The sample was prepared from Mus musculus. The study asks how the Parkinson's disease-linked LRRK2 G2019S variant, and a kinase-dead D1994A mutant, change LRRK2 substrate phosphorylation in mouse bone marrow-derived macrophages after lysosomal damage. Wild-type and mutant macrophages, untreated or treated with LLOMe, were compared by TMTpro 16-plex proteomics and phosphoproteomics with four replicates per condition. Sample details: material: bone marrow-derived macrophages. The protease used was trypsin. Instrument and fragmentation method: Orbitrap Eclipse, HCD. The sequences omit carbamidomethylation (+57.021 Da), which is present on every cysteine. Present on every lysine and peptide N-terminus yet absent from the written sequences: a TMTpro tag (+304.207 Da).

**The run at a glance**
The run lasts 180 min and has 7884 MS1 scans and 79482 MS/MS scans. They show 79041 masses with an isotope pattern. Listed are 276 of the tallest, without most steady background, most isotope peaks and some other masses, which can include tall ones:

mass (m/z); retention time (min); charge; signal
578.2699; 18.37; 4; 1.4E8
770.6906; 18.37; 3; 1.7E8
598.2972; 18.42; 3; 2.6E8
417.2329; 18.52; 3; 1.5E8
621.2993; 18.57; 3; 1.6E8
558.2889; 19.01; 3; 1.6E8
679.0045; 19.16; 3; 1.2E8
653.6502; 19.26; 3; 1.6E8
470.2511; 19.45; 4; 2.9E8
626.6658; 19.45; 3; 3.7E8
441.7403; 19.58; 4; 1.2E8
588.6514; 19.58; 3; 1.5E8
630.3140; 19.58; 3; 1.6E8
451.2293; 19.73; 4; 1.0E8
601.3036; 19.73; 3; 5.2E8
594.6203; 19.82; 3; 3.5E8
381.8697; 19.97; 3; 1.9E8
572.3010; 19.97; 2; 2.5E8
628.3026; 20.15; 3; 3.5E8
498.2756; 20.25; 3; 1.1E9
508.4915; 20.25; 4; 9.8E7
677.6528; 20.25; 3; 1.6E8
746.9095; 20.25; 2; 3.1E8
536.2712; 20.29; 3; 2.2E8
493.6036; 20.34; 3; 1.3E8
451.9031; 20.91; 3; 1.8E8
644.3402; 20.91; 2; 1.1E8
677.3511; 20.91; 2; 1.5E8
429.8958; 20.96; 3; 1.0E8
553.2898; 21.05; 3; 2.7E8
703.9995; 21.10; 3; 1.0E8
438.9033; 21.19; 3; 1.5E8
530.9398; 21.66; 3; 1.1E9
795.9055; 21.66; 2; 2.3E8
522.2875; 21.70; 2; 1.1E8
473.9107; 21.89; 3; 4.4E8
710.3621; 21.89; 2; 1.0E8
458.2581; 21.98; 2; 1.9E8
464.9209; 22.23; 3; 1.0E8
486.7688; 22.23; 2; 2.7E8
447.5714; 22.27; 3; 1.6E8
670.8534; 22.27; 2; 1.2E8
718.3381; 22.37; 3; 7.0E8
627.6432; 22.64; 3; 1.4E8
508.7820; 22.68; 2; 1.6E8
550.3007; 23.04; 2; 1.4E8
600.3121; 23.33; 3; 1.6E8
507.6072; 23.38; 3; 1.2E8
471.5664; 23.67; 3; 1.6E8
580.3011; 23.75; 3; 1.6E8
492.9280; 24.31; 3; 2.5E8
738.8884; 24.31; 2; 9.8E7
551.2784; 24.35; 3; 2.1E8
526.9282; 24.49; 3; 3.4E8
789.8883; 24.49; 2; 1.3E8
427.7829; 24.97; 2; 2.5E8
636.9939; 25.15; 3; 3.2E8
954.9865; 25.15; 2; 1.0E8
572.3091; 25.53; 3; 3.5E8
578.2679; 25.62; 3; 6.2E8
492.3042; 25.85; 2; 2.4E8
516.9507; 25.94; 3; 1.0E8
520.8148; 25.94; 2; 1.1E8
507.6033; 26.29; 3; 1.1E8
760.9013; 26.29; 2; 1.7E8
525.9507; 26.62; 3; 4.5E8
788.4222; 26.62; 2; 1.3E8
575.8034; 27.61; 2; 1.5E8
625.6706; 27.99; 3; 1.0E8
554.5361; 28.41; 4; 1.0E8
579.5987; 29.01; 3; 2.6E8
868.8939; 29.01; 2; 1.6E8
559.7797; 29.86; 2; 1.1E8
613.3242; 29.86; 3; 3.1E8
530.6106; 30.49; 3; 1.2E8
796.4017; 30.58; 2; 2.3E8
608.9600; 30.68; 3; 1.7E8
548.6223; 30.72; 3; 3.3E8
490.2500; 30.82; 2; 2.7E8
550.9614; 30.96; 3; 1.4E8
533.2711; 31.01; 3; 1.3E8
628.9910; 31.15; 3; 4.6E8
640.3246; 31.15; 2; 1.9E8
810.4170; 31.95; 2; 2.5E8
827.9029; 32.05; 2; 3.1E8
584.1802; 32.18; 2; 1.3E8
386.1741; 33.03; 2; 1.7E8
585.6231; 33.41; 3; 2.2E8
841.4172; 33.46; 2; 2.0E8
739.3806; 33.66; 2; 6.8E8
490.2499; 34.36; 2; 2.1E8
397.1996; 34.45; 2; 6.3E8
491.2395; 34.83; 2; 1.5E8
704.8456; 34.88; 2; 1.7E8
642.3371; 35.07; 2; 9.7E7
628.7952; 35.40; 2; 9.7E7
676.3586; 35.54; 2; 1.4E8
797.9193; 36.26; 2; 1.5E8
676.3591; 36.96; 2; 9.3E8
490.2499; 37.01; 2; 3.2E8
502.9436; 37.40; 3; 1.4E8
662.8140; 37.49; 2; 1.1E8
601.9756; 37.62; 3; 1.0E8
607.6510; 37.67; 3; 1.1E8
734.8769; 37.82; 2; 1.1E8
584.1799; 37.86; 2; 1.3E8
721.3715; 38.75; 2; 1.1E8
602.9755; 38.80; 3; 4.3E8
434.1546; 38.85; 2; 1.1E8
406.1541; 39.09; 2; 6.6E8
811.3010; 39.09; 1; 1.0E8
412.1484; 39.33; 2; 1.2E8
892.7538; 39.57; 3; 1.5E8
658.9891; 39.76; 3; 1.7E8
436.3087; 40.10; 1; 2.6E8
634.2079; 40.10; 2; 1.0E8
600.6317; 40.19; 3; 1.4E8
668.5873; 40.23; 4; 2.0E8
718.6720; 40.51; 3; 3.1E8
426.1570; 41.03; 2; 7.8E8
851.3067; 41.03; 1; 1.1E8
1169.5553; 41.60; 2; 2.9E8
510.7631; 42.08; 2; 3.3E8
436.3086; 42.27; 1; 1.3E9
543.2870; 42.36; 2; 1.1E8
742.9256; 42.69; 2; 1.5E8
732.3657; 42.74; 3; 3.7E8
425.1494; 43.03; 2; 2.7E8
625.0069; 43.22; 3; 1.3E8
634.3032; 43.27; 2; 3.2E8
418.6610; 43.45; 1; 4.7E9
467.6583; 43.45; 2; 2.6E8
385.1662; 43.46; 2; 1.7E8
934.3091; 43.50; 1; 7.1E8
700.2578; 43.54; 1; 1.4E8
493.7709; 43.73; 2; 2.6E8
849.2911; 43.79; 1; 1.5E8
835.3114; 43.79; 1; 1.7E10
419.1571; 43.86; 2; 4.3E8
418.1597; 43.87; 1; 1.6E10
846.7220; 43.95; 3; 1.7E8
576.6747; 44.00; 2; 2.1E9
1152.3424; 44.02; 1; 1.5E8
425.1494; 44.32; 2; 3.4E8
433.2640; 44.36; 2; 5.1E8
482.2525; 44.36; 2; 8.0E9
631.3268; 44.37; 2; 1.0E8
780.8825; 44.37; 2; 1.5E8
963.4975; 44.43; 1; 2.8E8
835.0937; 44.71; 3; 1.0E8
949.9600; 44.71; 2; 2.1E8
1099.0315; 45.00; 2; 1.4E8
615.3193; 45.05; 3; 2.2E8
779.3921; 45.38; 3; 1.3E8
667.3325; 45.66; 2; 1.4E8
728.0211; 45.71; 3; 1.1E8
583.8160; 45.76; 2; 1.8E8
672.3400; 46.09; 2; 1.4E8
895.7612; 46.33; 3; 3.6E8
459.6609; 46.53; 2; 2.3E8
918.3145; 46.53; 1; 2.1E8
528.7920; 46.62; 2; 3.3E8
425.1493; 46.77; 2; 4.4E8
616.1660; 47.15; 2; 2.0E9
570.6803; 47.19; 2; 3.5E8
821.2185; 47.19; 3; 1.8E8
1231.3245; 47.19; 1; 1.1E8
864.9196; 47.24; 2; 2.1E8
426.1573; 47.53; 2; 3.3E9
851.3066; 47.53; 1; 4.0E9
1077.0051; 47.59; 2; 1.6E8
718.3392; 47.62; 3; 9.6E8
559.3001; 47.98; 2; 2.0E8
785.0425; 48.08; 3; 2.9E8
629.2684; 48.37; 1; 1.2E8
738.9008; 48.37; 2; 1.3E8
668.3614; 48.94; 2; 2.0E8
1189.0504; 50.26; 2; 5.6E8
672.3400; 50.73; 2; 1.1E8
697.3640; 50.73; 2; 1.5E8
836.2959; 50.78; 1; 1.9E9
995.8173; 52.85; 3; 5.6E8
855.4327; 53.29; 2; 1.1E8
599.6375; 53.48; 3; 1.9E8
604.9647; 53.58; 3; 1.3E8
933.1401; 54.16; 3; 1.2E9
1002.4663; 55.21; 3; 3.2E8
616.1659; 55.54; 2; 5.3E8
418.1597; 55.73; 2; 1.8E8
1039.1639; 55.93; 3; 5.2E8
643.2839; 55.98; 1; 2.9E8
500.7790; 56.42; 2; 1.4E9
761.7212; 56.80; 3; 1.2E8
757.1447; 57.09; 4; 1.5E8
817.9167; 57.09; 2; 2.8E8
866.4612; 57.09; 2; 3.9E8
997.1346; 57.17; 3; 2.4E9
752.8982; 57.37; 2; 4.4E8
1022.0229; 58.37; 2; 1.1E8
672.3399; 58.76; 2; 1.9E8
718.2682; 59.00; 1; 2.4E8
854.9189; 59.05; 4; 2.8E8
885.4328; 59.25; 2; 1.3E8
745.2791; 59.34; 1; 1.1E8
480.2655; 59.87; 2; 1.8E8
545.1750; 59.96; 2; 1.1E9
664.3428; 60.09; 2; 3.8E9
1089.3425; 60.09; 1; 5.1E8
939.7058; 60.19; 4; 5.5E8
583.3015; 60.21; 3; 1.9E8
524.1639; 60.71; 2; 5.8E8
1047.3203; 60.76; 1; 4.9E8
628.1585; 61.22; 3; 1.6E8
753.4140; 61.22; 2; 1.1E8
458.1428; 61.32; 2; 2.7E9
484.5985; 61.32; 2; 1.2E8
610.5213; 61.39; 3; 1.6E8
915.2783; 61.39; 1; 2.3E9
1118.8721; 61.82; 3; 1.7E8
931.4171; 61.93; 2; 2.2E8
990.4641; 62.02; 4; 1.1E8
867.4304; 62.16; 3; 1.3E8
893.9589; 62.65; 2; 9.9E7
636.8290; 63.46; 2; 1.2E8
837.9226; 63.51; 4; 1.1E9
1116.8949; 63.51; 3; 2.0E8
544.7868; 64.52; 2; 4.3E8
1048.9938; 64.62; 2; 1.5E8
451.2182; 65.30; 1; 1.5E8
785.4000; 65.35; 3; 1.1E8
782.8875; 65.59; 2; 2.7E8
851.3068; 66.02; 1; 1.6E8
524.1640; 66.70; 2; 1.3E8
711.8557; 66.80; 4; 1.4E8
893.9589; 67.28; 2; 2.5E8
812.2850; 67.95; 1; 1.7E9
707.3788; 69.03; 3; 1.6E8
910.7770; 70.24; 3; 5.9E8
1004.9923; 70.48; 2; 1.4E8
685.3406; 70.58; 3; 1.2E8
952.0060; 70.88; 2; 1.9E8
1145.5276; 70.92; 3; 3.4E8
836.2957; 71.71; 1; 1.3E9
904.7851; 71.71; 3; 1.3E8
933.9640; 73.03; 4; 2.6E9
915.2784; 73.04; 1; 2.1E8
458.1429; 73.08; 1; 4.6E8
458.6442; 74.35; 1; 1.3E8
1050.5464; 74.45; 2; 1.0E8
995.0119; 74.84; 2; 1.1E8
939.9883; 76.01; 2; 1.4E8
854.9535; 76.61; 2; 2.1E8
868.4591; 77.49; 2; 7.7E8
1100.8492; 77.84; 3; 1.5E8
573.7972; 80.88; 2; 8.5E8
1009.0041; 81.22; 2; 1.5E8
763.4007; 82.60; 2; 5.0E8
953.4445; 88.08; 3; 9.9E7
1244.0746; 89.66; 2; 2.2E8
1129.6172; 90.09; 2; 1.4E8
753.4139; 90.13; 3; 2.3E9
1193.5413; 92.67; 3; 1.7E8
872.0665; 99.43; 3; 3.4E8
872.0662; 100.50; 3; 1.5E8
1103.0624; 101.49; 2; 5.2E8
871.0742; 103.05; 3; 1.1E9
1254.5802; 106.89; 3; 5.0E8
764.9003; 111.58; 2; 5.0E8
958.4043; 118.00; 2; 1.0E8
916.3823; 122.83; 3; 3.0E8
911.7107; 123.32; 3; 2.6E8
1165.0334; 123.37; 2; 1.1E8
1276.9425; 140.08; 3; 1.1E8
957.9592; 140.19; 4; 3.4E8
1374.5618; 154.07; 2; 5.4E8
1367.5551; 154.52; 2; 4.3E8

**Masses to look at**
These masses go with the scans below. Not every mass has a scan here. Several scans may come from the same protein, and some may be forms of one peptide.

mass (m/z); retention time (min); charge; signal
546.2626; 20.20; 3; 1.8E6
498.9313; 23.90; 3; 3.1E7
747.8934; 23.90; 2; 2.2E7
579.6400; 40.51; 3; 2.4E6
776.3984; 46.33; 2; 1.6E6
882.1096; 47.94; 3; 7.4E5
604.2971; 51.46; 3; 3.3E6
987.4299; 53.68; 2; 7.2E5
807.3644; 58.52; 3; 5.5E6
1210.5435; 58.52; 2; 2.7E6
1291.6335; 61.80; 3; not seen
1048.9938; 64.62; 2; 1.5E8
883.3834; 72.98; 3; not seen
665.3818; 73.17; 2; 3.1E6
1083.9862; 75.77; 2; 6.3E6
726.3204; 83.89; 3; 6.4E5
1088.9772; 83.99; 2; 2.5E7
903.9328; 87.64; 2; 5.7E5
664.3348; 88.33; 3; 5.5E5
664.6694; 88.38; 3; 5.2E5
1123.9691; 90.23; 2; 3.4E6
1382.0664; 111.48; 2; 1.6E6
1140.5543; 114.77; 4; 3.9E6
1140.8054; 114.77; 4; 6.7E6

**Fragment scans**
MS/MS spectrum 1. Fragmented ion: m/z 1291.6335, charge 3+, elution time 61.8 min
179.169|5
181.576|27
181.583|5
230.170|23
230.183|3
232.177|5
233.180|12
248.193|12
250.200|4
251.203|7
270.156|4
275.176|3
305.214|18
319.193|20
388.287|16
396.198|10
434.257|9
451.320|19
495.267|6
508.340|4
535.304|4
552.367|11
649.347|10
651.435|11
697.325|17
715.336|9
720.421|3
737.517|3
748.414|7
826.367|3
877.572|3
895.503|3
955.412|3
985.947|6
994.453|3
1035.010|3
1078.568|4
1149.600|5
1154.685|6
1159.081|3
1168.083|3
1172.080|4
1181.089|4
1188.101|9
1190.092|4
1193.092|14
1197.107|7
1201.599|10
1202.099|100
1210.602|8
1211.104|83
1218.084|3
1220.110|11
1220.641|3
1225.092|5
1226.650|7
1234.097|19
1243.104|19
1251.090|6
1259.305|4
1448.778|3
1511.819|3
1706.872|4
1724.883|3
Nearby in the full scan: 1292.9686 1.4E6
Ranked matches:
#1 ETNVSKEDT(ph)DQEEKAS(ph)NEDVTK (prob. 80%)
#2 ETNVS(ph)KEDTDQEEKAS(ph)NEDVTK (prob. 10%)
Positional isomers that this scan does not fully resolve.
From: PC4 and SFRS1-interacting protein (Psip1, Q99JF8)
Interpreted peaks for the first candidate:
y1	451.320
tag ion	305.214
y3	651.435
y2	552.367
b3	649.347
b1	434.257
b4	748.414
y8-H3PO4	1149.600
b2	535.304
y7-H3PO4	1078.568
a4	720.421
b8	1511.819
y5	895.503

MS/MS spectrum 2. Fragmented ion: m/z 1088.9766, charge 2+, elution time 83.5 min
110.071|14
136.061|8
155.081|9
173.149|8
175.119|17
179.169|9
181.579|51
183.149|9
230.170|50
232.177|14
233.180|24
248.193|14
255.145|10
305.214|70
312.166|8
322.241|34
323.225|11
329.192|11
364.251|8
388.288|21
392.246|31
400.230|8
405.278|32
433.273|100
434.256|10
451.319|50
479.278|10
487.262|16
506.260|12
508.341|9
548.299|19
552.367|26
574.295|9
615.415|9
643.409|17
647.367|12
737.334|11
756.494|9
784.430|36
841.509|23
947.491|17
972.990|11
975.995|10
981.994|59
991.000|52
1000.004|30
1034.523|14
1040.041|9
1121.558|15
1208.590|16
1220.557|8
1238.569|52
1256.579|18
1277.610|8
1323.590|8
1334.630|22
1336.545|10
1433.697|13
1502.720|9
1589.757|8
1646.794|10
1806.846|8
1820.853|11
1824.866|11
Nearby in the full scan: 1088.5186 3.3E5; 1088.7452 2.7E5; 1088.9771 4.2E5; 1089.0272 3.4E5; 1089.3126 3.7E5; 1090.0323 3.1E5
Ranked matches:
#1 SSS(ph)VGS(ph)SSSYPISSAGPR (prob. 95%)
From: Plectin (Plec, Q9QXS1)
Interpreted peaks:
tag ion	305.214
y8	784.430
b1	392.246
y14-H3PO4	1334.630
b3-H3PO4	548.299
y9	947.491
y1	175.119
y12	1208.590
y5	487.262
y11	1121.558
y10	1034.523
y15-H3PO4	1433.697
b4-H3PO4	647.367
y3	329.192
y2-NH3	255.145
b2	479.278
y6	574.295
y3-NH3	312.166
y4	400.230
y13-H3PO4	1277.610
a1	364.251

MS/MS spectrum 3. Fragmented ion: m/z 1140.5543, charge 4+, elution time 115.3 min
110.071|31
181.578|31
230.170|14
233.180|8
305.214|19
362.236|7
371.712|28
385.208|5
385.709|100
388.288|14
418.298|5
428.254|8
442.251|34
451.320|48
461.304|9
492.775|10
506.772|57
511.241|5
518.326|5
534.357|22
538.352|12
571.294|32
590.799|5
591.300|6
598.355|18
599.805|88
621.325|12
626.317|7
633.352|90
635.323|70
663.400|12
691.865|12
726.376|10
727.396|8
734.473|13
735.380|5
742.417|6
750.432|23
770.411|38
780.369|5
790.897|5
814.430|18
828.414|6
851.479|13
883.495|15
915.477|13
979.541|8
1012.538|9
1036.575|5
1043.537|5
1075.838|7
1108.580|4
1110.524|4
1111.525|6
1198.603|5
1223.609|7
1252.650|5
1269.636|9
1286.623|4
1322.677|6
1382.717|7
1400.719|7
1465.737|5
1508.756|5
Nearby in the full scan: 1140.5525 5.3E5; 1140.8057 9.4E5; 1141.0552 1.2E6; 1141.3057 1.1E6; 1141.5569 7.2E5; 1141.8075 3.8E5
Ranked matches:
#1 GVGDHLEEGALSEGPGVELLRVDS(ph)TEEINEQTSEM(ox)K (prob. 45%)
#2 GVGDHLEEGALS(ph)EGPGVELLRVDSTEEINEQTSEM(ox)K (prob. 30%)
#3 GVGDHLEEGALSEGPGVELLRVDST(ph)EEINEQTSEM(ox)K (prob. 20%)
Positional isomers that this scan does not fully resolve.
From: Rho GTPase-activating protein 30 (Arhgap30, Q640N3)
Interpreted peaks for the first candidate:
b5++	385.709
b4	633.352
b9++	599.805
b10++	635.323
b7++	506.772
y1	451.320
b5	770.411
b6++	442.251
b8++	571.294
imm H	110.071
y4-CH4SO	750.432
y2-CH4SO	534.357
tag ion	305.214
y4	814.430
y2	598.355
b6	883.495
y5-CH4SO	851.479
y5	915.477
b11++	691.865
y3-CH4SO	663.400
b12-H2O++	726.376
b10	1269.636
b7	1012.538
b2	461.304
y3	727.396
y6-CH4SO	979.541
b10-H2O++	626.317
b11	1382.717
b1	362.236
a5	742.417
b14++	828.414
b9-H2O++ iso1	591.300
b13-H2O++	790.897
b12++	735.380
b9-H2O++	590.799
y6	1043.537
b9	1198.603
b3	518.326
y8	1286.623
y7-CH4SO	1108.580

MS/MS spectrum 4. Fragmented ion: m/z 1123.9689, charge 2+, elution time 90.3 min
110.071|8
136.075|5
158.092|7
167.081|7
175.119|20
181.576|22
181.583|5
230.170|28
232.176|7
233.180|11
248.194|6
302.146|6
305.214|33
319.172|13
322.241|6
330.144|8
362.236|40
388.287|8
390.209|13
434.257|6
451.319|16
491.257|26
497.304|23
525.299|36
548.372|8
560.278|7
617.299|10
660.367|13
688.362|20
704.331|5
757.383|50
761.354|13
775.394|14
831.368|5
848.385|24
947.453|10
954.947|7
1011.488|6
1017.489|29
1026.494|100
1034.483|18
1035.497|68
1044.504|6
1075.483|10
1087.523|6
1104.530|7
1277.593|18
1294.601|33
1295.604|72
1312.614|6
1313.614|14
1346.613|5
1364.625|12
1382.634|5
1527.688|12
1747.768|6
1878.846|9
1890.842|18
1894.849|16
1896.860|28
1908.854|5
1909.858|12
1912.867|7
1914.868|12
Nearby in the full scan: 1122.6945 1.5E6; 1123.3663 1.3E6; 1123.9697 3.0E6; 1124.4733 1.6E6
Ranked matches:
#1 GYYS(ph)PYSVSGSGS(ph)TAGSR (prob. 95%)
From: Plectin (Plec, Q9QXS1)
Interpreted peaks:
b4-H3PO4	757.383
b1	362.236
b2	525.299
y14-H3PO4	1294.601
tag ion	305.214
b6-H3PO4	1017.489
y5	491.257
y10-H3PO4	848.385
a2	497.304
b3	688.362
y1	175.119
y12-H3PO4	1034.483
y3	319.172
a3	660.367
y4	390.209
y9-H3PO4	761.354
y7-H3PO4	617.299
y11-H3PO4	947.453
b7-H3PO4	1104.530
y1-NH3	158.092
y6-H3PO4	560.278
y3-NH3	302.146
y8-H3PO4	704.331
imm Y	136.075

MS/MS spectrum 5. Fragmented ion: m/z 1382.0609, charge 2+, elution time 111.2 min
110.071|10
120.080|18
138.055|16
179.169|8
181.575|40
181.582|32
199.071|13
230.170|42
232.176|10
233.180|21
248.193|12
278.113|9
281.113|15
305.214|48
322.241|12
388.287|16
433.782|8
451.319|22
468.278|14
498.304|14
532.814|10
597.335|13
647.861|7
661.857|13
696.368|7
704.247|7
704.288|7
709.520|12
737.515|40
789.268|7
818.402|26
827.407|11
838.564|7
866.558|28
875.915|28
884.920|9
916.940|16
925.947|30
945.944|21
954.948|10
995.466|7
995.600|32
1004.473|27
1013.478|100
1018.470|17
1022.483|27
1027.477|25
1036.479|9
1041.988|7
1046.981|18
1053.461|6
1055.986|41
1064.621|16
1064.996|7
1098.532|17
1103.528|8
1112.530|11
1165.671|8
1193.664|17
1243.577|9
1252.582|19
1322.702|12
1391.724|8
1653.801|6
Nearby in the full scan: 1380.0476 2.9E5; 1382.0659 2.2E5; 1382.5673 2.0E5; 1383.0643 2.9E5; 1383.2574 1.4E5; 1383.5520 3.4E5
Ranked matches: not identified

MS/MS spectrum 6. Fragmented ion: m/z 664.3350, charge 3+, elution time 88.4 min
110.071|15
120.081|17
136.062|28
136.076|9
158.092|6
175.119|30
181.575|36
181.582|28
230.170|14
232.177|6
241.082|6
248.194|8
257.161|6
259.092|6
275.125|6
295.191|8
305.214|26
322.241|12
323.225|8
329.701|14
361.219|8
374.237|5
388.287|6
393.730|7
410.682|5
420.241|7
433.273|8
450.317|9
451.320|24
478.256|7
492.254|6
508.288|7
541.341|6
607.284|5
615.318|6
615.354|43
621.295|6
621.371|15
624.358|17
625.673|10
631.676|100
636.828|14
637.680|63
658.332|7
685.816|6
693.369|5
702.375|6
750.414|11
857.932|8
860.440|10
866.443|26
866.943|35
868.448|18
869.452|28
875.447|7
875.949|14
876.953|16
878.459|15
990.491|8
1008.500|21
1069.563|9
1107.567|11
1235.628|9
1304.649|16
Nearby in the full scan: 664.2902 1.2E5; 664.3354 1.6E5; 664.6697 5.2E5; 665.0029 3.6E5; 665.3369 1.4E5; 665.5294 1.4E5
Ranked matches:
#1 QRS(ph)QVEEELFSVR (prob. 99%)
From: Plectin (Plec, Q9QXS1)
Interpreted peaks:
precursor-H3PO4+++	631.676
y1	175.119
tag ion	305.214
y8	1008.500
imm F	120.081
y11-H3PO4	1304.649
y5	621.371
b8-H3PO4++	636.828
b3-H3PO4++	329.701
y6	750.414
y9	1107.567
y10	1235.628
b1	433.273
y3	361.219
b2++	295.191
y8-H2O	990.491
y4	508.288
precursor-H2O+++	658.332
b4-H3PO4++	393.730
y1-NH3	158.092
b7++	621.295
y2-NH3	257.161
b5++	492.254
b8++	685.816
b9-H3PO4++	693.369

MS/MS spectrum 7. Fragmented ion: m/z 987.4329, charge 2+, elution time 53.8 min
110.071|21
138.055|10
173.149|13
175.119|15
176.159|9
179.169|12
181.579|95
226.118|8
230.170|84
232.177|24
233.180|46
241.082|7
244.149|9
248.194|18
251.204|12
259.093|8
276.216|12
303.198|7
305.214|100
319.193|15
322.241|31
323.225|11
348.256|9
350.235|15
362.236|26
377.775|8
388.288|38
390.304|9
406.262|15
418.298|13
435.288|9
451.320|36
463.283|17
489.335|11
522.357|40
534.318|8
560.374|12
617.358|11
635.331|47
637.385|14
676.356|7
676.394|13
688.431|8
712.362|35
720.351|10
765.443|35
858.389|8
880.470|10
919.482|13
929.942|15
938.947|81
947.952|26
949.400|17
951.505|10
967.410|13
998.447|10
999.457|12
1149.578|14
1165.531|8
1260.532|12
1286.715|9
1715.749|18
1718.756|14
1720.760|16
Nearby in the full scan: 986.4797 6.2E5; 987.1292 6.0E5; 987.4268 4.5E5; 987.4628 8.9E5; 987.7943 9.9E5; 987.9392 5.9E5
Ranked matches:
#1 TQT(ph)CTGGGDYSLSSR (prob. 65%)
#2 TQTCT(ph)GGGDYSLSSR (prob. 25%)
Positional isomers that this scan does not fully resolve.
From: Rho GTPase-activating protein 30 (Arhgap30, Q640N3)
Interpreted peaks for the first candidate:
tag ion	305.214
y6	712.362
b1	406.262
y1	175.119
y10 iso1	999.457
b3-H3PO4	617.358
y10	998.447
b2	534.318

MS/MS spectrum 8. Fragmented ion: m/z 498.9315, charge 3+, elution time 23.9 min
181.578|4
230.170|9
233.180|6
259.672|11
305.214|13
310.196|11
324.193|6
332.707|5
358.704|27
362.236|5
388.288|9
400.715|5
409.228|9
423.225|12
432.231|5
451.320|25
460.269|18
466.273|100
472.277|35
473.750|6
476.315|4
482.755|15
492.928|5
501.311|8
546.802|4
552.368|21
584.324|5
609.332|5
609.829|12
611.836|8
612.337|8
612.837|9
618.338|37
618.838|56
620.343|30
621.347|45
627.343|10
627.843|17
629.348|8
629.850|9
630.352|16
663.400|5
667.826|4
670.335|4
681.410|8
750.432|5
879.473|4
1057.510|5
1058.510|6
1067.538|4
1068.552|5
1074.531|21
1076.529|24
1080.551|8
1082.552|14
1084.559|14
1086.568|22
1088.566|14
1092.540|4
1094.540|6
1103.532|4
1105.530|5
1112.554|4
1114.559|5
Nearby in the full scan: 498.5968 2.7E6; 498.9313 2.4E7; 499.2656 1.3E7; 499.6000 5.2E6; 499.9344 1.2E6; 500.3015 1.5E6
Ranked matches:
#1 GRES(ph)ETK (prob. 99%)
From: Rho GTPase-activating protein 30 (Arhgap30, Q640N3)
Interpreted peaks:
precursor-H3PO4+++	466.273
b4-H3PO4++	358.704
y1	451.320
y2	552.368
b3-NH3	630.352
tag ion	305.214
b5-H3PO4++	423.225
b2++	259.672
y3	681.410
b2-NH3	501.311
b3++	324.193
b6-H3PO4++	473.750
y4-H3PO4	750.432
precursor-H2O+++	492.928
b1	362.236
y3-H2O	663.400
y5-H3PO4	879.473

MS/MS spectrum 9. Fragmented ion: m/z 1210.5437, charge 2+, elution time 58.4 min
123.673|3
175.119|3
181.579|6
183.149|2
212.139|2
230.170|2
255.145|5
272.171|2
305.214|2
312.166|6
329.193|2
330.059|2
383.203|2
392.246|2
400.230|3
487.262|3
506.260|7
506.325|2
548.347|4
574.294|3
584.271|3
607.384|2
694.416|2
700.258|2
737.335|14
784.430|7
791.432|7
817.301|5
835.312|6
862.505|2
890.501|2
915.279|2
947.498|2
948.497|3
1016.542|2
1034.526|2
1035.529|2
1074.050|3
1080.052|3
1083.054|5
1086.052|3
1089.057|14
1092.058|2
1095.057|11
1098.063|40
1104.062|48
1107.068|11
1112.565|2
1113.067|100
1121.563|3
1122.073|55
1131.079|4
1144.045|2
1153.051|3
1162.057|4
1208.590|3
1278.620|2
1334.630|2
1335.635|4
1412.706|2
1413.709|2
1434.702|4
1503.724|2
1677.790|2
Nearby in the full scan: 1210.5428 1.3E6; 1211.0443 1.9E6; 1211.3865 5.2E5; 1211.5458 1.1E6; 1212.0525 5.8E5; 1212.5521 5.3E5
Ranked matches:
#1 SRS(ph)SSVGS(ph)SSSYPISSAGPR (prob. 30%)
#2 SRSSS(ph)VGS(ph)SSSYPISSAGPR (prob. 30%)
#3 SRSS(ph)SVGS(ph)SSSYPISSAGPR (prob. 20%)
Positional isomers that this scan does not fully resolve.
From: Plectin (Plec, Q9QXS1), if the peptide is right
Interpreted peaks for the first candidate:
y8	784.430
b5-H3PO4	791.432
y3-NH3	312.166
y2-NH3	255.145
b2	548.347
y12	1208.590
y6	574.294
y5	487.262
y1	175.119
y4	400.230
y11	1121.563
b6-H3PO4	890.501
y3	329.193
y9	947.498
tag ion	305.214
b1	392.246
y14-H3PO4	1334.630
y2	272.171
y10	1034.526
y4-NH3	383.203

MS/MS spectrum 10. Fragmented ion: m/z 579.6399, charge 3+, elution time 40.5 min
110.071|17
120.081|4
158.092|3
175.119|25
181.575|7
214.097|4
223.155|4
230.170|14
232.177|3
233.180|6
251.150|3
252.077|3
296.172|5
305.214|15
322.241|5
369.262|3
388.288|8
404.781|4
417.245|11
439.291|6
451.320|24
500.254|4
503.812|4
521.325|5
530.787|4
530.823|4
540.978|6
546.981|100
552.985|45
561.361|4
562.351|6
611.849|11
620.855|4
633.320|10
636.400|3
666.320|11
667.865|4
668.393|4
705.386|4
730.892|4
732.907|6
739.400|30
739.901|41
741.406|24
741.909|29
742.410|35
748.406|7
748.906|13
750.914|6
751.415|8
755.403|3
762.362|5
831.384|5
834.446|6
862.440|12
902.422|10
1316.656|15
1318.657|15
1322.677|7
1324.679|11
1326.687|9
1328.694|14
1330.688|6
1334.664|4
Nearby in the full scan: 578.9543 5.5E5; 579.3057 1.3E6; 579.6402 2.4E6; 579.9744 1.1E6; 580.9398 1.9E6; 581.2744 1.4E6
Ranked matches:
#1 KAS(ph)ESELER (prob. 99%)
From: Plectin (Plec, Q9QXS1)
Interpreted peaks:
precursor-H3PO4+++	546.981
y1	175.119
tag ion	305.214
b6-H3PO4++	611.849
y3	417.245
y5	633.320
y8-H3PO4	902.422
b8-H3PO4++	732.907
b3-H3PO4++	439.291
y6	762.362
y7-H3PO4	831.384
b4-H3PO4++	503.812
b7-H3PO4++	668.393
b2++	404.781
b1++	369.262
y1-NH3	158.092

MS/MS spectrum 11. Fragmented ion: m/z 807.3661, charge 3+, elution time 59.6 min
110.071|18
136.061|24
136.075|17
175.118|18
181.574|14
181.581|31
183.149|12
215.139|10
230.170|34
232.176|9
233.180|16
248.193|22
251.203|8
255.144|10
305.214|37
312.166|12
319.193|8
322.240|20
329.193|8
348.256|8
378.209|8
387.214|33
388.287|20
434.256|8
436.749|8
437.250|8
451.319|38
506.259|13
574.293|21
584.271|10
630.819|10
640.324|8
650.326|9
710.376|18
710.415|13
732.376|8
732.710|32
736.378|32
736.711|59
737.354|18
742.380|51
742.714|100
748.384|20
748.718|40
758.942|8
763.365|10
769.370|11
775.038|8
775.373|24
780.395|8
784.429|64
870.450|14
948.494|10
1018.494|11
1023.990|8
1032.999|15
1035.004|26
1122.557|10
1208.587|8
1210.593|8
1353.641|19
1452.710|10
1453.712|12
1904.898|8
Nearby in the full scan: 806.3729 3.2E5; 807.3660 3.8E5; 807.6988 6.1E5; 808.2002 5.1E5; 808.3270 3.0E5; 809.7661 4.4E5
Ranked matches:
#1 SRSSS(ph)VGS(ph)SSSYPISSAGPR (prob. 10%)
#2 SRSS(ph)S(ph)VGSSSSYPISSAGPR (prob. 10%)
#3 SRSS(ph)SVGS(ph)SSSYPISSAGPR (prob. 5%)
#4 SRS(ph)SSVGS(ph)SSSYPISSAGPR (prob. 5%)
Positional isomers that this scan does not fully resolve.
From: Plectin (Plec, Q9QXS1), if the peptide is right
Interpreted peaks for the first candidate:
y8	784.429
tag ion	305.214
y6	574.293
y1	175.118
imm Y	136.075
y3-NH3	312.166
y2-NH3	255.144
y3	329.193
y12	1208.587

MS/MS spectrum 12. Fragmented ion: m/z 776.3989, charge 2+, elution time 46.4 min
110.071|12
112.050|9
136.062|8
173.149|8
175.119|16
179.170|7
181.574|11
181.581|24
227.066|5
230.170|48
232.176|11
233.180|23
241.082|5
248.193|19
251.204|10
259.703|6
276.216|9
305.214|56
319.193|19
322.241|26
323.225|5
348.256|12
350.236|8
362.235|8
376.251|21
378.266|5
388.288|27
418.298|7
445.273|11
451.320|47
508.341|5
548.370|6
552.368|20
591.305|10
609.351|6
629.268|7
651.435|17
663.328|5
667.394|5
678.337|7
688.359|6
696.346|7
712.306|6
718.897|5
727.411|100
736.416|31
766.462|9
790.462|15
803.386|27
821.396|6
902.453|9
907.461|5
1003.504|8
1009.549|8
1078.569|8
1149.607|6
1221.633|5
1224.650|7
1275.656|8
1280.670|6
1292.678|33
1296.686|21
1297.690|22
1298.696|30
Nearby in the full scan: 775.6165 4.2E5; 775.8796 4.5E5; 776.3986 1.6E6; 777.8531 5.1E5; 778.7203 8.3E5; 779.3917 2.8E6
Ranked matches:
#1 AS(ph)NEDVTK (prob. 95%)
From: PC4 and SFRS1-interacting protein (Psip1, Q99JF8)
Interpreted peaks:
precursor-H3PO4++	727.411
tag ion	305.214
y1	451.320
b5-H3PO4	803.386
b1	376.251
y2	552.368
y3	651.435
a1	348.256
b2-H3PO4	445.273
y4	766.462
b6-H3PO4	902.453
y6	1009.549
b7-H3PO4	1003.504
y7-H3PO4	1078.569
b4-H3PO4	688.359

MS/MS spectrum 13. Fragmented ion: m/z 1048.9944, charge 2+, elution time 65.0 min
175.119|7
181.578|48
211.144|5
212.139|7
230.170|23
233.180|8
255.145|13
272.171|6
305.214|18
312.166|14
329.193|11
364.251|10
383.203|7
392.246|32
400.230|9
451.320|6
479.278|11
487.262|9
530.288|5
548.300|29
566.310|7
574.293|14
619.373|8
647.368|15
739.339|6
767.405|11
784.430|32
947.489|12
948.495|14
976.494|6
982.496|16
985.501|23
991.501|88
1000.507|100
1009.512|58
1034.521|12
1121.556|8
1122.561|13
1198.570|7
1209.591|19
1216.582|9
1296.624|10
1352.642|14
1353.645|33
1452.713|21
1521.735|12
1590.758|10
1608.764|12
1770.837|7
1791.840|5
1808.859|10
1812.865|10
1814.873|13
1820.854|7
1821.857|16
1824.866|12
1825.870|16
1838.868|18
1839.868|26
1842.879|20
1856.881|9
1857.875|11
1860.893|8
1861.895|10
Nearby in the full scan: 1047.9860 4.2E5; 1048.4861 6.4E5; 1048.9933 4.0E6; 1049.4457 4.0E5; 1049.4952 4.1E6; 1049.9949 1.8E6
Relative to scan 2, the neutral mass is about 79.96 Da lighter. Shared peaks include scan 2's y3, y4, y5, y6, y8, y9, y10 and y11.
Ranked matches:
#1 SSS(ph)VGSSSSYPISSAGPR (prob. 80%)
#2 SSSVGS(ph)SSSYPISSAGPR (prob. 10%)
#3 SSSVGSS(ph)SSYPISSAGPR (prob. 5%)
Positional isomers that this scan does not fully resolve.
From: Plectin (Plec, Q9QXS1)
Interpreted peaks for the first candidate:
y8	784.430
b1	392.246
b3-H3PO4	548.300
tag ion	305.214
b4-H3PO4	647.368
y14	1352.642
y6	574.293
y3-NH3	312.166
y2-NH3	255.145
y10	1034.521
y9	947.489
y8-NH3	767.405
y3	329.193
b2	479.278
a1	364.251
y4	400.230
y5	487.262
y11	1121.556
y4-NH3	383.203
y1	175.119
y2	272.171

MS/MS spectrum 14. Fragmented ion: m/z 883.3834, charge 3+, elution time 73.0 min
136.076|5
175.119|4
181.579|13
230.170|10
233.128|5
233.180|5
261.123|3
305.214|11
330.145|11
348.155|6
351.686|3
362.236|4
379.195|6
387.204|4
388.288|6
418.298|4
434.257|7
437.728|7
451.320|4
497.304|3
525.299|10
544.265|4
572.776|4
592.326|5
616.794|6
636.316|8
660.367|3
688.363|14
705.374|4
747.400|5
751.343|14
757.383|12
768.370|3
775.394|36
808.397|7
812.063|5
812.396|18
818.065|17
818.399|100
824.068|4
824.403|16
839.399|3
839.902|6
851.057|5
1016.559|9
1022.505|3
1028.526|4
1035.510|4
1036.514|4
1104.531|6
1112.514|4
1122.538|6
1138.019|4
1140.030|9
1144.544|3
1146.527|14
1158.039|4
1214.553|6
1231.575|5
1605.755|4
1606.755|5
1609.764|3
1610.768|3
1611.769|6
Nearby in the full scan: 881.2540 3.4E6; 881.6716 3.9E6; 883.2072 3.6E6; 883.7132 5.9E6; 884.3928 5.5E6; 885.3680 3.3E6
Ranked matches:
#1 GYYSPYSVSGSGS(ph)TAGS(ph)RTGSR (prob. 15%)
#2 GYYSPYSVS(ph)GSGSTAGS(ph)RTGSR (prob. 10%)
#3 GYYSPYSVSGSGS(ph)TAGSRTGS(ph)R (prob. 10%)
#4 GYYSPYSVSGS(ph)GSTAGS(ph)RTGSR (prob. 10%)
Positional isomers that this scan does not fully resolve.
From: Plectin (Plec, Q9QXS1), if the peptide is right
Interpreted peaks for the first candidate:
b4	775.394
b3	688.363
b4-H2O	757.383
tag ion	305.214
internal YSP-H2O	330.145
b2	525.299
y9-H3PO4++	437.728
b7-H2O	1104.531
b7	1122.538
internal YSP	348.155
imm Y	136.076
a4	747.400
y1	175.119
b6 iso1	1036.514
b6	1035.510
y8-H3PO4++	387.204
b1	362.236
y7-H3PO4++	351.686
a3	660.367
a2	497.304

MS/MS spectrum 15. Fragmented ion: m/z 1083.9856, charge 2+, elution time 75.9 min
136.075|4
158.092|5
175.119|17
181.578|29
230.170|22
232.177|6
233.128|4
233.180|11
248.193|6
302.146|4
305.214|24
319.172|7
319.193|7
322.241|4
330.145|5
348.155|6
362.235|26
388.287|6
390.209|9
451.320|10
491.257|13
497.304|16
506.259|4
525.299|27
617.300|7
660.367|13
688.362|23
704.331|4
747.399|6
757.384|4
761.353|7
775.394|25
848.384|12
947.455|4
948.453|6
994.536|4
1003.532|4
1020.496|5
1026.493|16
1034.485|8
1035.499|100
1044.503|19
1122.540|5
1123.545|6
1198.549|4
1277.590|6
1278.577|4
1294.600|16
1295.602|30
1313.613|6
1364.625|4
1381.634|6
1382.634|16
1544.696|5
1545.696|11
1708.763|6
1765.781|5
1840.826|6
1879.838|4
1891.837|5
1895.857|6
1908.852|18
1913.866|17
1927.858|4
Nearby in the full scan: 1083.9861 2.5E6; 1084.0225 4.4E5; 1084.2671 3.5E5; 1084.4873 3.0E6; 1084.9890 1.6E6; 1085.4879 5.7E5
Against scan 4, this peptide measures about 79.97 Da lighter. The peaks in common include that scan's b1, b2, b3, y1, y3, y4 and y5.
Ranked matches:
#1 GYYSPYSVSGSGS(ph)TAGSR (prob. 85%)
#2 GYYSPYSVSGS(ph)GSTAGSR (prob. 10%)
Positional isomers that this scan does not fully resolve.
From: Plectin (Plec, Q9QXS1)
Interpreted peaks for the first candidate:
b2	525.299
b1	362.235
b4	775.394
tag ion	305.214
b3	688.362
y1	175.119
a2	497.304
y14-H3PO4	1294.600
a3	660.367
y5	491.257
y10-H3PO4	848.384
y4	390.209
y12-H3PO4	1034.485
y9-H3PO4	761.353
y7-H3PO4	617.300
y3	319.172
a4	747.399
y15-H3PO4	1381.634
internal YSP	348.155
b7 iso1	1123.545
b7	1122.540
y16-H3PO4	1544.696
internal YSP-H2O	330.145
y1-NH3	158.092
y3-NH3	302.146
y11-H3PO4	947.455
imm Y	136.075
b4-H2O	757.384
y8-H3PO4	704.331

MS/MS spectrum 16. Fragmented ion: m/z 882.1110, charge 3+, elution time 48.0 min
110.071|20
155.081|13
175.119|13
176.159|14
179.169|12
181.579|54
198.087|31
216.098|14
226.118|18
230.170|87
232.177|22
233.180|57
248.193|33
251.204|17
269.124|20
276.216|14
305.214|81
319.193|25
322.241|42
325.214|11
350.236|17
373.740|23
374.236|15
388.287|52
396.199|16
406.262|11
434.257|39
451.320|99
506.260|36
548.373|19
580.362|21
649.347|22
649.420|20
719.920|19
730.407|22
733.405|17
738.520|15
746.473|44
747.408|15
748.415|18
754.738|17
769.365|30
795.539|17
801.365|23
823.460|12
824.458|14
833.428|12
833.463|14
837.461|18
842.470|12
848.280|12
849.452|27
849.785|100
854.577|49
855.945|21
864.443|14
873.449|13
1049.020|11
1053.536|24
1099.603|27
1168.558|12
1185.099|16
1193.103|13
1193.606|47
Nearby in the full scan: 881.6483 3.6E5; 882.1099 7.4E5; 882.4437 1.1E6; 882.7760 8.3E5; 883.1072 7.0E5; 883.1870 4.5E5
Ranked matches:
#1 ETNVS(ph)KEDTDQEEK (prob. 95%)
From: PC4 and SFRS1-interacting protein (Psip1, Q99JF8)
Interpreted peaks:
y1	451.320
tag ion	305.214
b1	434.257
precursor-H3PO4+++	849.452
y6	1053.536
b3	649.347
b4-H2O	730.407
y2	580.362
y4	837.461
b4	748.415
b8-H3PO4++	747.408
y7	1168.558
a1	406.262

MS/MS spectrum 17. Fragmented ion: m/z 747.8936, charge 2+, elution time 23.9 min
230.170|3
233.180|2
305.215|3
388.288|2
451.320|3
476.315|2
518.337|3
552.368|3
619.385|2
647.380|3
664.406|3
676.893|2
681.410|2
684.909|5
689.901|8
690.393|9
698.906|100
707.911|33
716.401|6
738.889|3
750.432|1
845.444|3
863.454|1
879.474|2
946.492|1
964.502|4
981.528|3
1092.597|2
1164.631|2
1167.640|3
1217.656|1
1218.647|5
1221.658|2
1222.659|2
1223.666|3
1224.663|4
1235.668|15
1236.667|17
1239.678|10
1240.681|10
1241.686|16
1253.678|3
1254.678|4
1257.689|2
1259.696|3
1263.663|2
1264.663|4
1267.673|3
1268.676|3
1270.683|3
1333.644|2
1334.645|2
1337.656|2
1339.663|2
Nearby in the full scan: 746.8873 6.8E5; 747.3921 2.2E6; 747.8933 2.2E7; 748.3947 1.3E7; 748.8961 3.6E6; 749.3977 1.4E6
Same neutral mass as scan 8, in a different charge state and at about the same time. Shared peaks include that scan's y1, y2 and y3.
Ranked matches:
#1 GRES(ph)ETK (prob. 99%)
From: Rho GTPase-activating protein 30 (Arhgap30, Q640N3)
Interpreted peaks:
precursor-H3PO4++	698.906
b4-H3PO4	716.401
b5-H3PO4	845.444
precursor-H2O++	738.889
b3	647.380
y2	552.368
b2	518.337
tag ion	305.215
y1	451.320
a3	619.385
y3	681.410
y5-H3PO4	879.474
b6-H3PO4	946.492
y4-H3PO4	750.432

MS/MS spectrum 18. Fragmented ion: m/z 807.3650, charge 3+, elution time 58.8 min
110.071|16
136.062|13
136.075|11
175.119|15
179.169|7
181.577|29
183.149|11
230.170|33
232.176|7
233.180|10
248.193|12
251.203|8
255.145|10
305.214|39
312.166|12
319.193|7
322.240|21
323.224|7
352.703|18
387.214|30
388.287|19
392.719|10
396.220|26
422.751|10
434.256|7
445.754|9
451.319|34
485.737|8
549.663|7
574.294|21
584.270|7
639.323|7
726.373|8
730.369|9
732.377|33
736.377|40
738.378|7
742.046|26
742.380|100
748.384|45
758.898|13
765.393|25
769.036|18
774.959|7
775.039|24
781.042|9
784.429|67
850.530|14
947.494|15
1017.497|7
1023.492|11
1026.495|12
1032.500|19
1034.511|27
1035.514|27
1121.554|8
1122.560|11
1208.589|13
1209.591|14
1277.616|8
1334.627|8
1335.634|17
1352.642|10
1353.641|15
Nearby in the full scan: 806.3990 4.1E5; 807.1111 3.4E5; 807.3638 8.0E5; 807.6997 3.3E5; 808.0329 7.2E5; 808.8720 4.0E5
Ranked matches:
#1 S(ph)RSSSVGS(ph)SSSYPISSAGPR (prob. 35%)
#2 SRSS(ph)SVGS(ph)SSSYPISSAGPR (prob. 30%)
#3 SRS(ph)SSVGS(ph)SSSYPISSAGPR (prob. 15%)
Positional isomers that this scan does not fully resolve.
From: Plectin (Plec, Q9QXS1)
Interpreted peaks for the first candidate:
y8	784.429
tag ion	305.214
b5-H3PO4++	396.220
y6	574.294
b4-H3PO4++	352.703
y1	175.119
y9	947.494
y12 iso1	1209.591
y12	1208.589
y3-NH3	312.166
y11 iso1	1122.560
imm Y	136.075
y8++	392.719
y2-NH3	255.145
b6-H3PO4++	445.754
y11	1121.554
y14-H3PO4	1334.627
b6-H2O++	485.737
y13-H3PO4	1277.616
y10-NH3	1017.497

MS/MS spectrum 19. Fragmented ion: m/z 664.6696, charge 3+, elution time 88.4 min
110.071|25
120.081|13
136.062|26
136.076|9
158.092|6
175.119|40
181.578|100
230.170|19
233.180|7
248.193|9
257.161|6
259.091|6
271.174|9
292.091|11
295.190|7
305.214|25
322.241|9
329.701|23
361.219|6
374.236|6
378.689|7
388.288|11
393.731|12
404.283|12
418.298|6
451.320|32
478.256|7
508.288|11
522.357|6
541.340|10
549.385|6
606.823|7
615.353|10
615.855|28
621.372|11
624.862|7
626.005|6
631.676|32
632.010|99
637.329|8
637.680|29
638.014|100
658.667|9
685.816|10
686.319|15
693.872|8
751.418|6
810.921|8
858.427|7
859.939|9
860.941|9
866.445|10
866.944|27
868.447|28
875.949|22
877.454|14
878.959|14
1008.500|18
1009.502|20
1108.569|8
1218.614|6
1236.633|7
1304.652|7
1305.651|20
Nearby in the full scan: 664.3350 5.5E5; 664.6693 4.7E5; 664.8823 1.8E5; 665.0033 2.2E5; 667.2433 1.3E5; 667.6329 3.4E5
Ranked matches:
#1 QRS(ph)QVEEELFSVR selected as M+1 (prob. 99%)
From: Plectin (Plec, Q9QXS1)
Interpreted peaks:
precursor-H3PO4+++ iso1	632.010
y1	175.119
precursor-H3PO4+++	631.676
tag ion	305.214
b3-H3PO4++	329.701
y11-H3PO4 iso1	1305.651
y8 iso1	1009.502
y8	1008.500
b8++ iso1	686.319
imm F	120.081
b4-H3PO4++	393.731
y5	621.372
y4	508.288
b8++	685.816
b2++	295.190
y11-H3PO4	1304.652
b3++	378.689
y1-NH3	158.092
y2-NH3	257.161
y3	361.219

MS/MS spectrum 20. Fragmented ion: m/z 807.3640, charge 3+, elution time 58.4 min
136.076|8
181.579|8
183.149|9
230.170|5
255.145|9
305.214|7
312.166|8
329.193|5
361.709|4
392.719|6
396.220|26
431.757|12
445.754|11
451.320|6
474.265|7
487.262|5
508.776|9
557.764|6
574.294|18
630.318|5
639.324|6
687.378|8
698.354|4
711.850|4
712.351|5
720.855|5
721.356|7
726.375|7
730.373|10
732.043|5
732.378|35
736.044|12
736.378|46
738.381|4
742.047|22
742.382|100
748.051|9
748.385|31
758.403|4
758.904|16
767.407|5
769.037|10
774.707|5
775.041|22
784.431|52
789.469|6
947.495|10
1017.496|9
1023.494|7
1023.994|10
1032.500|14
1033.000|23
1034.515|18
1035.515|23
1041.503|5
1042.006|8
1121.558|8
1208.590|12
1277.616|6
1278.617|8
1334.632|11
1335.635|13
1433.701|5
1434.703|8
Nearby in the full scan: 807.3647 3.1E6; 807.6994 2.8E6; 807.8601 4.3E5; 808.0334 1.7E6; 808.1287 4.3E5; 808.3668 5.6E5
Against scan 2, the neutral mass is about 243.13 Da heavier. Shared peaks include that scan's y3, y5, y6, y8, y9, y11 and y12.
Ranked matches:
#1 SRSSS(ph)VGS(ph)SSSYPISSAGPR (prob. 75%)
#2 S(ph)RSSSVGS(ph)SSSYPISSAGPR (prob. 15%)
Positional isomers that this scan does not fully resolve.
From: Plectin (Plec, Q9QXS1)
Interpreted peaks for the first candidate:
y8	784.431
b5-H3PO4++	396.220
y6	574.294
y14-H3PO4 iso1	1335.635
y12	1208.590
b6-H3PO4++	445.754
y14-H3PO4	1334.632
y9	947.495
y10-NH3	1017.496
y2-NH3	255.145
imm Y	136.076
y15-H3PO4 iso1	1434.703
y3-NH3	312.166
y11	1121.558
y13-H3PO4 iso1	1278.617
y7	687.378
b7-H3PO4++	474.265
tag ion	305.214
y13-H3PO4	1277.616
y8++	392.719
b8-H3PO4++	557.764
y15-H3PO4	1433.701
precursor-H3PO4+++	774.707
y5	487.262
y8-NH3	767.407
y3	329.193
b4++	361.709

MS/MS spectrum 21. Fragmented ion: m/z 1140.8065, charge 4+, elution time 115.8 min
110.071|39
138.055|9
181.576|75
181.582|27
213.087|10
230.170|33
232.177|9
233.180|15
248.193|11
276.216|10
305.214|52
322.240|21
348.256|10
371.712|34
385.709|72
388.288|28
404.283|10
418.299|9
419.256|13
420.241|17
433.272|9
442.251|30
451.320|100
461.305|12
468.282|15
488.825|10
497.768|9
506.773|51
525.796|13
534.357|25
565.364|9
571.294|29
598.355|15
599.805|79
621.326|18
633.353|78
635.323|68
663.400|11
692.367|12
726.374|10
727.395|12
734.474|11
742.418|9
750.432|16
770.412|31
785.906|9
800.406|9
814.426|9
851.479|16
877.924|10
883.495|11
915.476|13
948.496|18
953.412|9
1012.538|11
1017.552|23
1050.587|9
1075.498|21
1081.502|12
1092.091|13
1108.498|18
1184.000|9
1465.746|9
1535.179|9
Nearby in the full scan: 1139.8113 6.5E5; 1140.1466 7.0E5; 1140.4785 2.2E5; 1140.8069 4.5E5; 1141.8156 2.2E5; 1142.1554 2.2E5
Ranked matches:
#1 GVGDHLEEGALS(ph)EGPGVELLRVDSTEEINEQTSEM(ox)K selected as M+1 (prob. 80%)
#2 GVGDHLEEGALSEGPGVELLRVDS(ph)TEEINEQTSEM(ox)K selected as M+1 (prob. 5%)
Positional isomers that this scan does not fully resolve.
From: Rho GTPase-activating protein 30 (Arhgap30, Q640N3)
Interpreted peaks for the first candidate:
y1	451.320
b9++	599.805
b4	633.353
b5++	385.709
b10++	635.323
tag ion	305.214
b7++	506.773
imm H	110.071
b5	770.412
b6++	442.251
b8++	571.294
y2-CH4SO	534.357
y4-CH4SO	750.432
y5-CH4SO	851.479
y2	598.355
y5	915.476
b2	461.305
y3	727.395
y3-CH4SO	663.400
b6	883.495
b7	1012.538
b12-H3PO4++	726.374
b7-H2O++	497.768
y4	814.426
a5	742.418

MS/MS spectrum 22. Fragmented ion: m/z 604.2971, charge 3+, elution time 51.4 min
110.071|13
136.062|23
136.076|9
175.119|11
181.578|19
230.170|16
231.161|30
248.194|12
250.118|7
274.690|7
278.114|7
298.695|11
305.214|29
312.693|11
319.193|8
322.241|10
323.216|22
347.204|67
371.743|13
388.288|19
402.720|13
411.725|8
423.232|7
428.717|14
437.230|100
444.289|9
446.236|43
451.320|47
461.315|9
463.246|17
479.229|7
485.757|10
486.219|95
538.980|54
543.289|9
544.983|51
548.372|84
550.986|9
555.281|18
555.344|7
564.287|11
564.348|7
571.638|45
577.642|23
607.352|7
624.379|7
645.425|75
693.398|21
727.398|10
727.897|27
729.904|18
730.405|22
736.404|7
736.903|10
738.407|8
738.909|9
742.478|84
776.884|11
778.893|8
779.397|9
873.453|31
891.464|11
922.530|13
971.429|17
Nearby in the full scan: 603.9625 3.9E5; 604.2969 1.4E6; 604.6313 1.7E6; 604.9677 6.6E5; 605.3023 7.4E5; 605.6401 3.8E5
Ranked matches:
#1 RYNY(ph)TT(ph)PK (prob. 70%)
#2 RYNY(ph)T(ph)TPK (prob. 15%)
#3 RYNYT(ph)T(ph)PK (prob. 10%)
Positional isomers that this scan does not fully resolve.
From: Dynein axonemal heavy chain 17 (Dnah17, Q69Z23)
Interpreted peaks for the first candidate:
y2	548.372
y1	451.320
precursor-H3PO4+++	571.638
b1++	231.161
tag ion	305.214
b2++	312.693
b1	461.315
imm Y	136.076
y2++	274.690
b2-NH3	607.352
b2	624.379

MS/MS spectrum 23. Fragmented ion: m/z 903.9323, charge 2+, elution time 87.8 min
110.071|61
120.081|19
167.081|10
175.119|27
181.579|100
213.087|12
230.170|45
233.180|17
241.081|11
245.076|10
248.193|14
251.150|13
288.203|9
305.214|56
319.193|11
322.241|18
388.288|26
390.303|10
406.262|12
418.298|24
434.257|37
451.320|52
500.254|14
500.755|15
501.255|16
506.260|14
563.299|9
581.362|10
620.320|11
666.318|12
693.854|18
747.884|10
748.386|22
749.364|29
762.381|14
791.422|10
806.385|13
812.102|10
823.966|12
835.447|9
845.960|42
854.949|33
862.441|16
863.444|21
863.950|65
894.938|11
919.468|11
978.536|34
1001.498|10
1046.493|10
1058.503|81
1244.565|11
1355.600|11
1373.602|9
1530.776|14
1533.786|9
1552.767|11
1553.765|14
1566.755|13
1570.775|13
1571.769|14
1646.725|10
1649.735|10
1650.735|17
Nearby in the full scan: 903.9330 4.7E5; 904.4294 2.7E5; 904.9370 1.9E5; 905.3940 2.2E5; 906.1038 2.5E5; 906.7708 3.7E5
Ranked matches:
#1 EEADGIY(ph)AASAGLR (prob. 99%)
From: Tyrosine-protein kinase Fes/Fps (Fes, P16879)
Interpreted peaks:
y10	1058.503
tag ion	305.214
b1	434.257
precursor-H3PO4++	854.949
b4	749.364
y1	175.119
b5	806.385
a1	406.262
b6	919.468
y12	1244.565
y13-H2O	1355.600
b2	563.299
y2	288.203
y13	1373.602

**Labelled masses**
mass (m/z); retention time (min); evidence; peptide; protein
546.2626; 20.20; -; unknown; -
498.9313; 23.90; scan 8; GRES(ph)ETK; Arhgap30
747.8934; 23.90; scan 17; GRES(ph)ETK; Arhgap30
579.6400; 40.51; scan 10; KAS(ph)ESELER; Plec
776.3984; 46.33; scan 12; AS(ph)NEDVTK; Psip1
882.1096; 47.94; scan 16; ETNVS(ph)KEDTDQEEK; Psip1
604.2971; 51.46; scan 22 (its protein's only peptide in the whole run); RYNY(ph)TT(ph)PK (site uncertain); Dnah17 (rests on one peptide)
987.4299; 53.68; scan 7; TQT(ph)CTGGGDYSLSSR (site uncertain); Arhgap30
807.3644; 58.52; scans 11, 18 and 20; SRSSS(ph)VGS(ph)SSSYPISSAGPR (site uncertain); Plec
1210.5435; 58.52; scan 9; SRS(ph)SSVGS(ph)SSSYPISSAGPR (only a guess); Plec, if the peptide is right
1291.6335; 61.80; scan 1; ETNVSKEDT(ph)DQEEKAS(ph)NEDVTK (site uncertain); Psip1
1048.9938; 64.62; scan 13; SSS(ph)VGSSSSYPISSAGPR (site uncertain); Plec
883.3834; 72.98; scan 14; GYYSPYSVSGSGS(ph)TAGS(ph)RTGSR (only a guess); Plec, if the peptide is right
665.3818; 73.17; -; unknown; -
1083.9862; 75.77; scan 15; GYYSPYSVSGSGS(ph)TAGSR (site uncertain); Plec
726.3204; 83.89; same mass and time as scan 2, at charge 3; SSS(ph)VGS(ph)SSSYPISSAGPR; Plec
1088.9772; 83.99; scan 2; SSS(ph)VGS(ph)SSSYPISSAGPR; Plec
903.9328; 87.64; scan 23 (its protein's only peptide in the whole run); EEADGIY(ph)AASAGLR; Fes (rests on one peptide)
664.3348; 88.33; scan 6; QRS(ph)QVEEELFSVR; Plec
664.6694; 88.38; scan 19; QRS(ph)QVEEELFSVR selected as M+1; Plec
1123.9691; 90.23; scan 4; GYYS(ph)PYSVSGSGS(ph)TAGSR; Plec
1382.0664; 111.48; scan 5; unknown; -
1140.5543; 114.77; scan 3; GVGDHLEEGALSEGPGVELLRVDS(ph)TEEINEQTSEM(ox)K (site uncertain); Arhgap30
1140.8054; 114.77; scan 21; GVGDHLEEGALS(ph)EGPGVELLRVDSTEEINEQTSEM(ox)K selected as M+1 (site uncertain); Arhgap30

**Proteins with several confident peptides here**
- Scans 1, 12 and 16: 3 peptides of PC4 and SFRS1-interacting protein (Psip1, Q99JF8). These scans cover residues 114-135 of its 528 residues.
- Scans 2, 4, 6, 10, 13, 15, 18, 19 and 20: 5 peptides of Plectin (Plec, Q9QXS1). These scans cover residues 2045-2053, 2367-2379, 4389-4408 and 4617-4634 of its 4691 residues. Scans 9, 11 and 14 may belong here too.
- Scans 3, 7, 8, 17 and 21: 3 peptides of Rho GTPase-activating protein 30 (Arhgap30, Q640N3). These scans cover residues 796-802, 852-887 and 1018-1032 of its 1101 residues.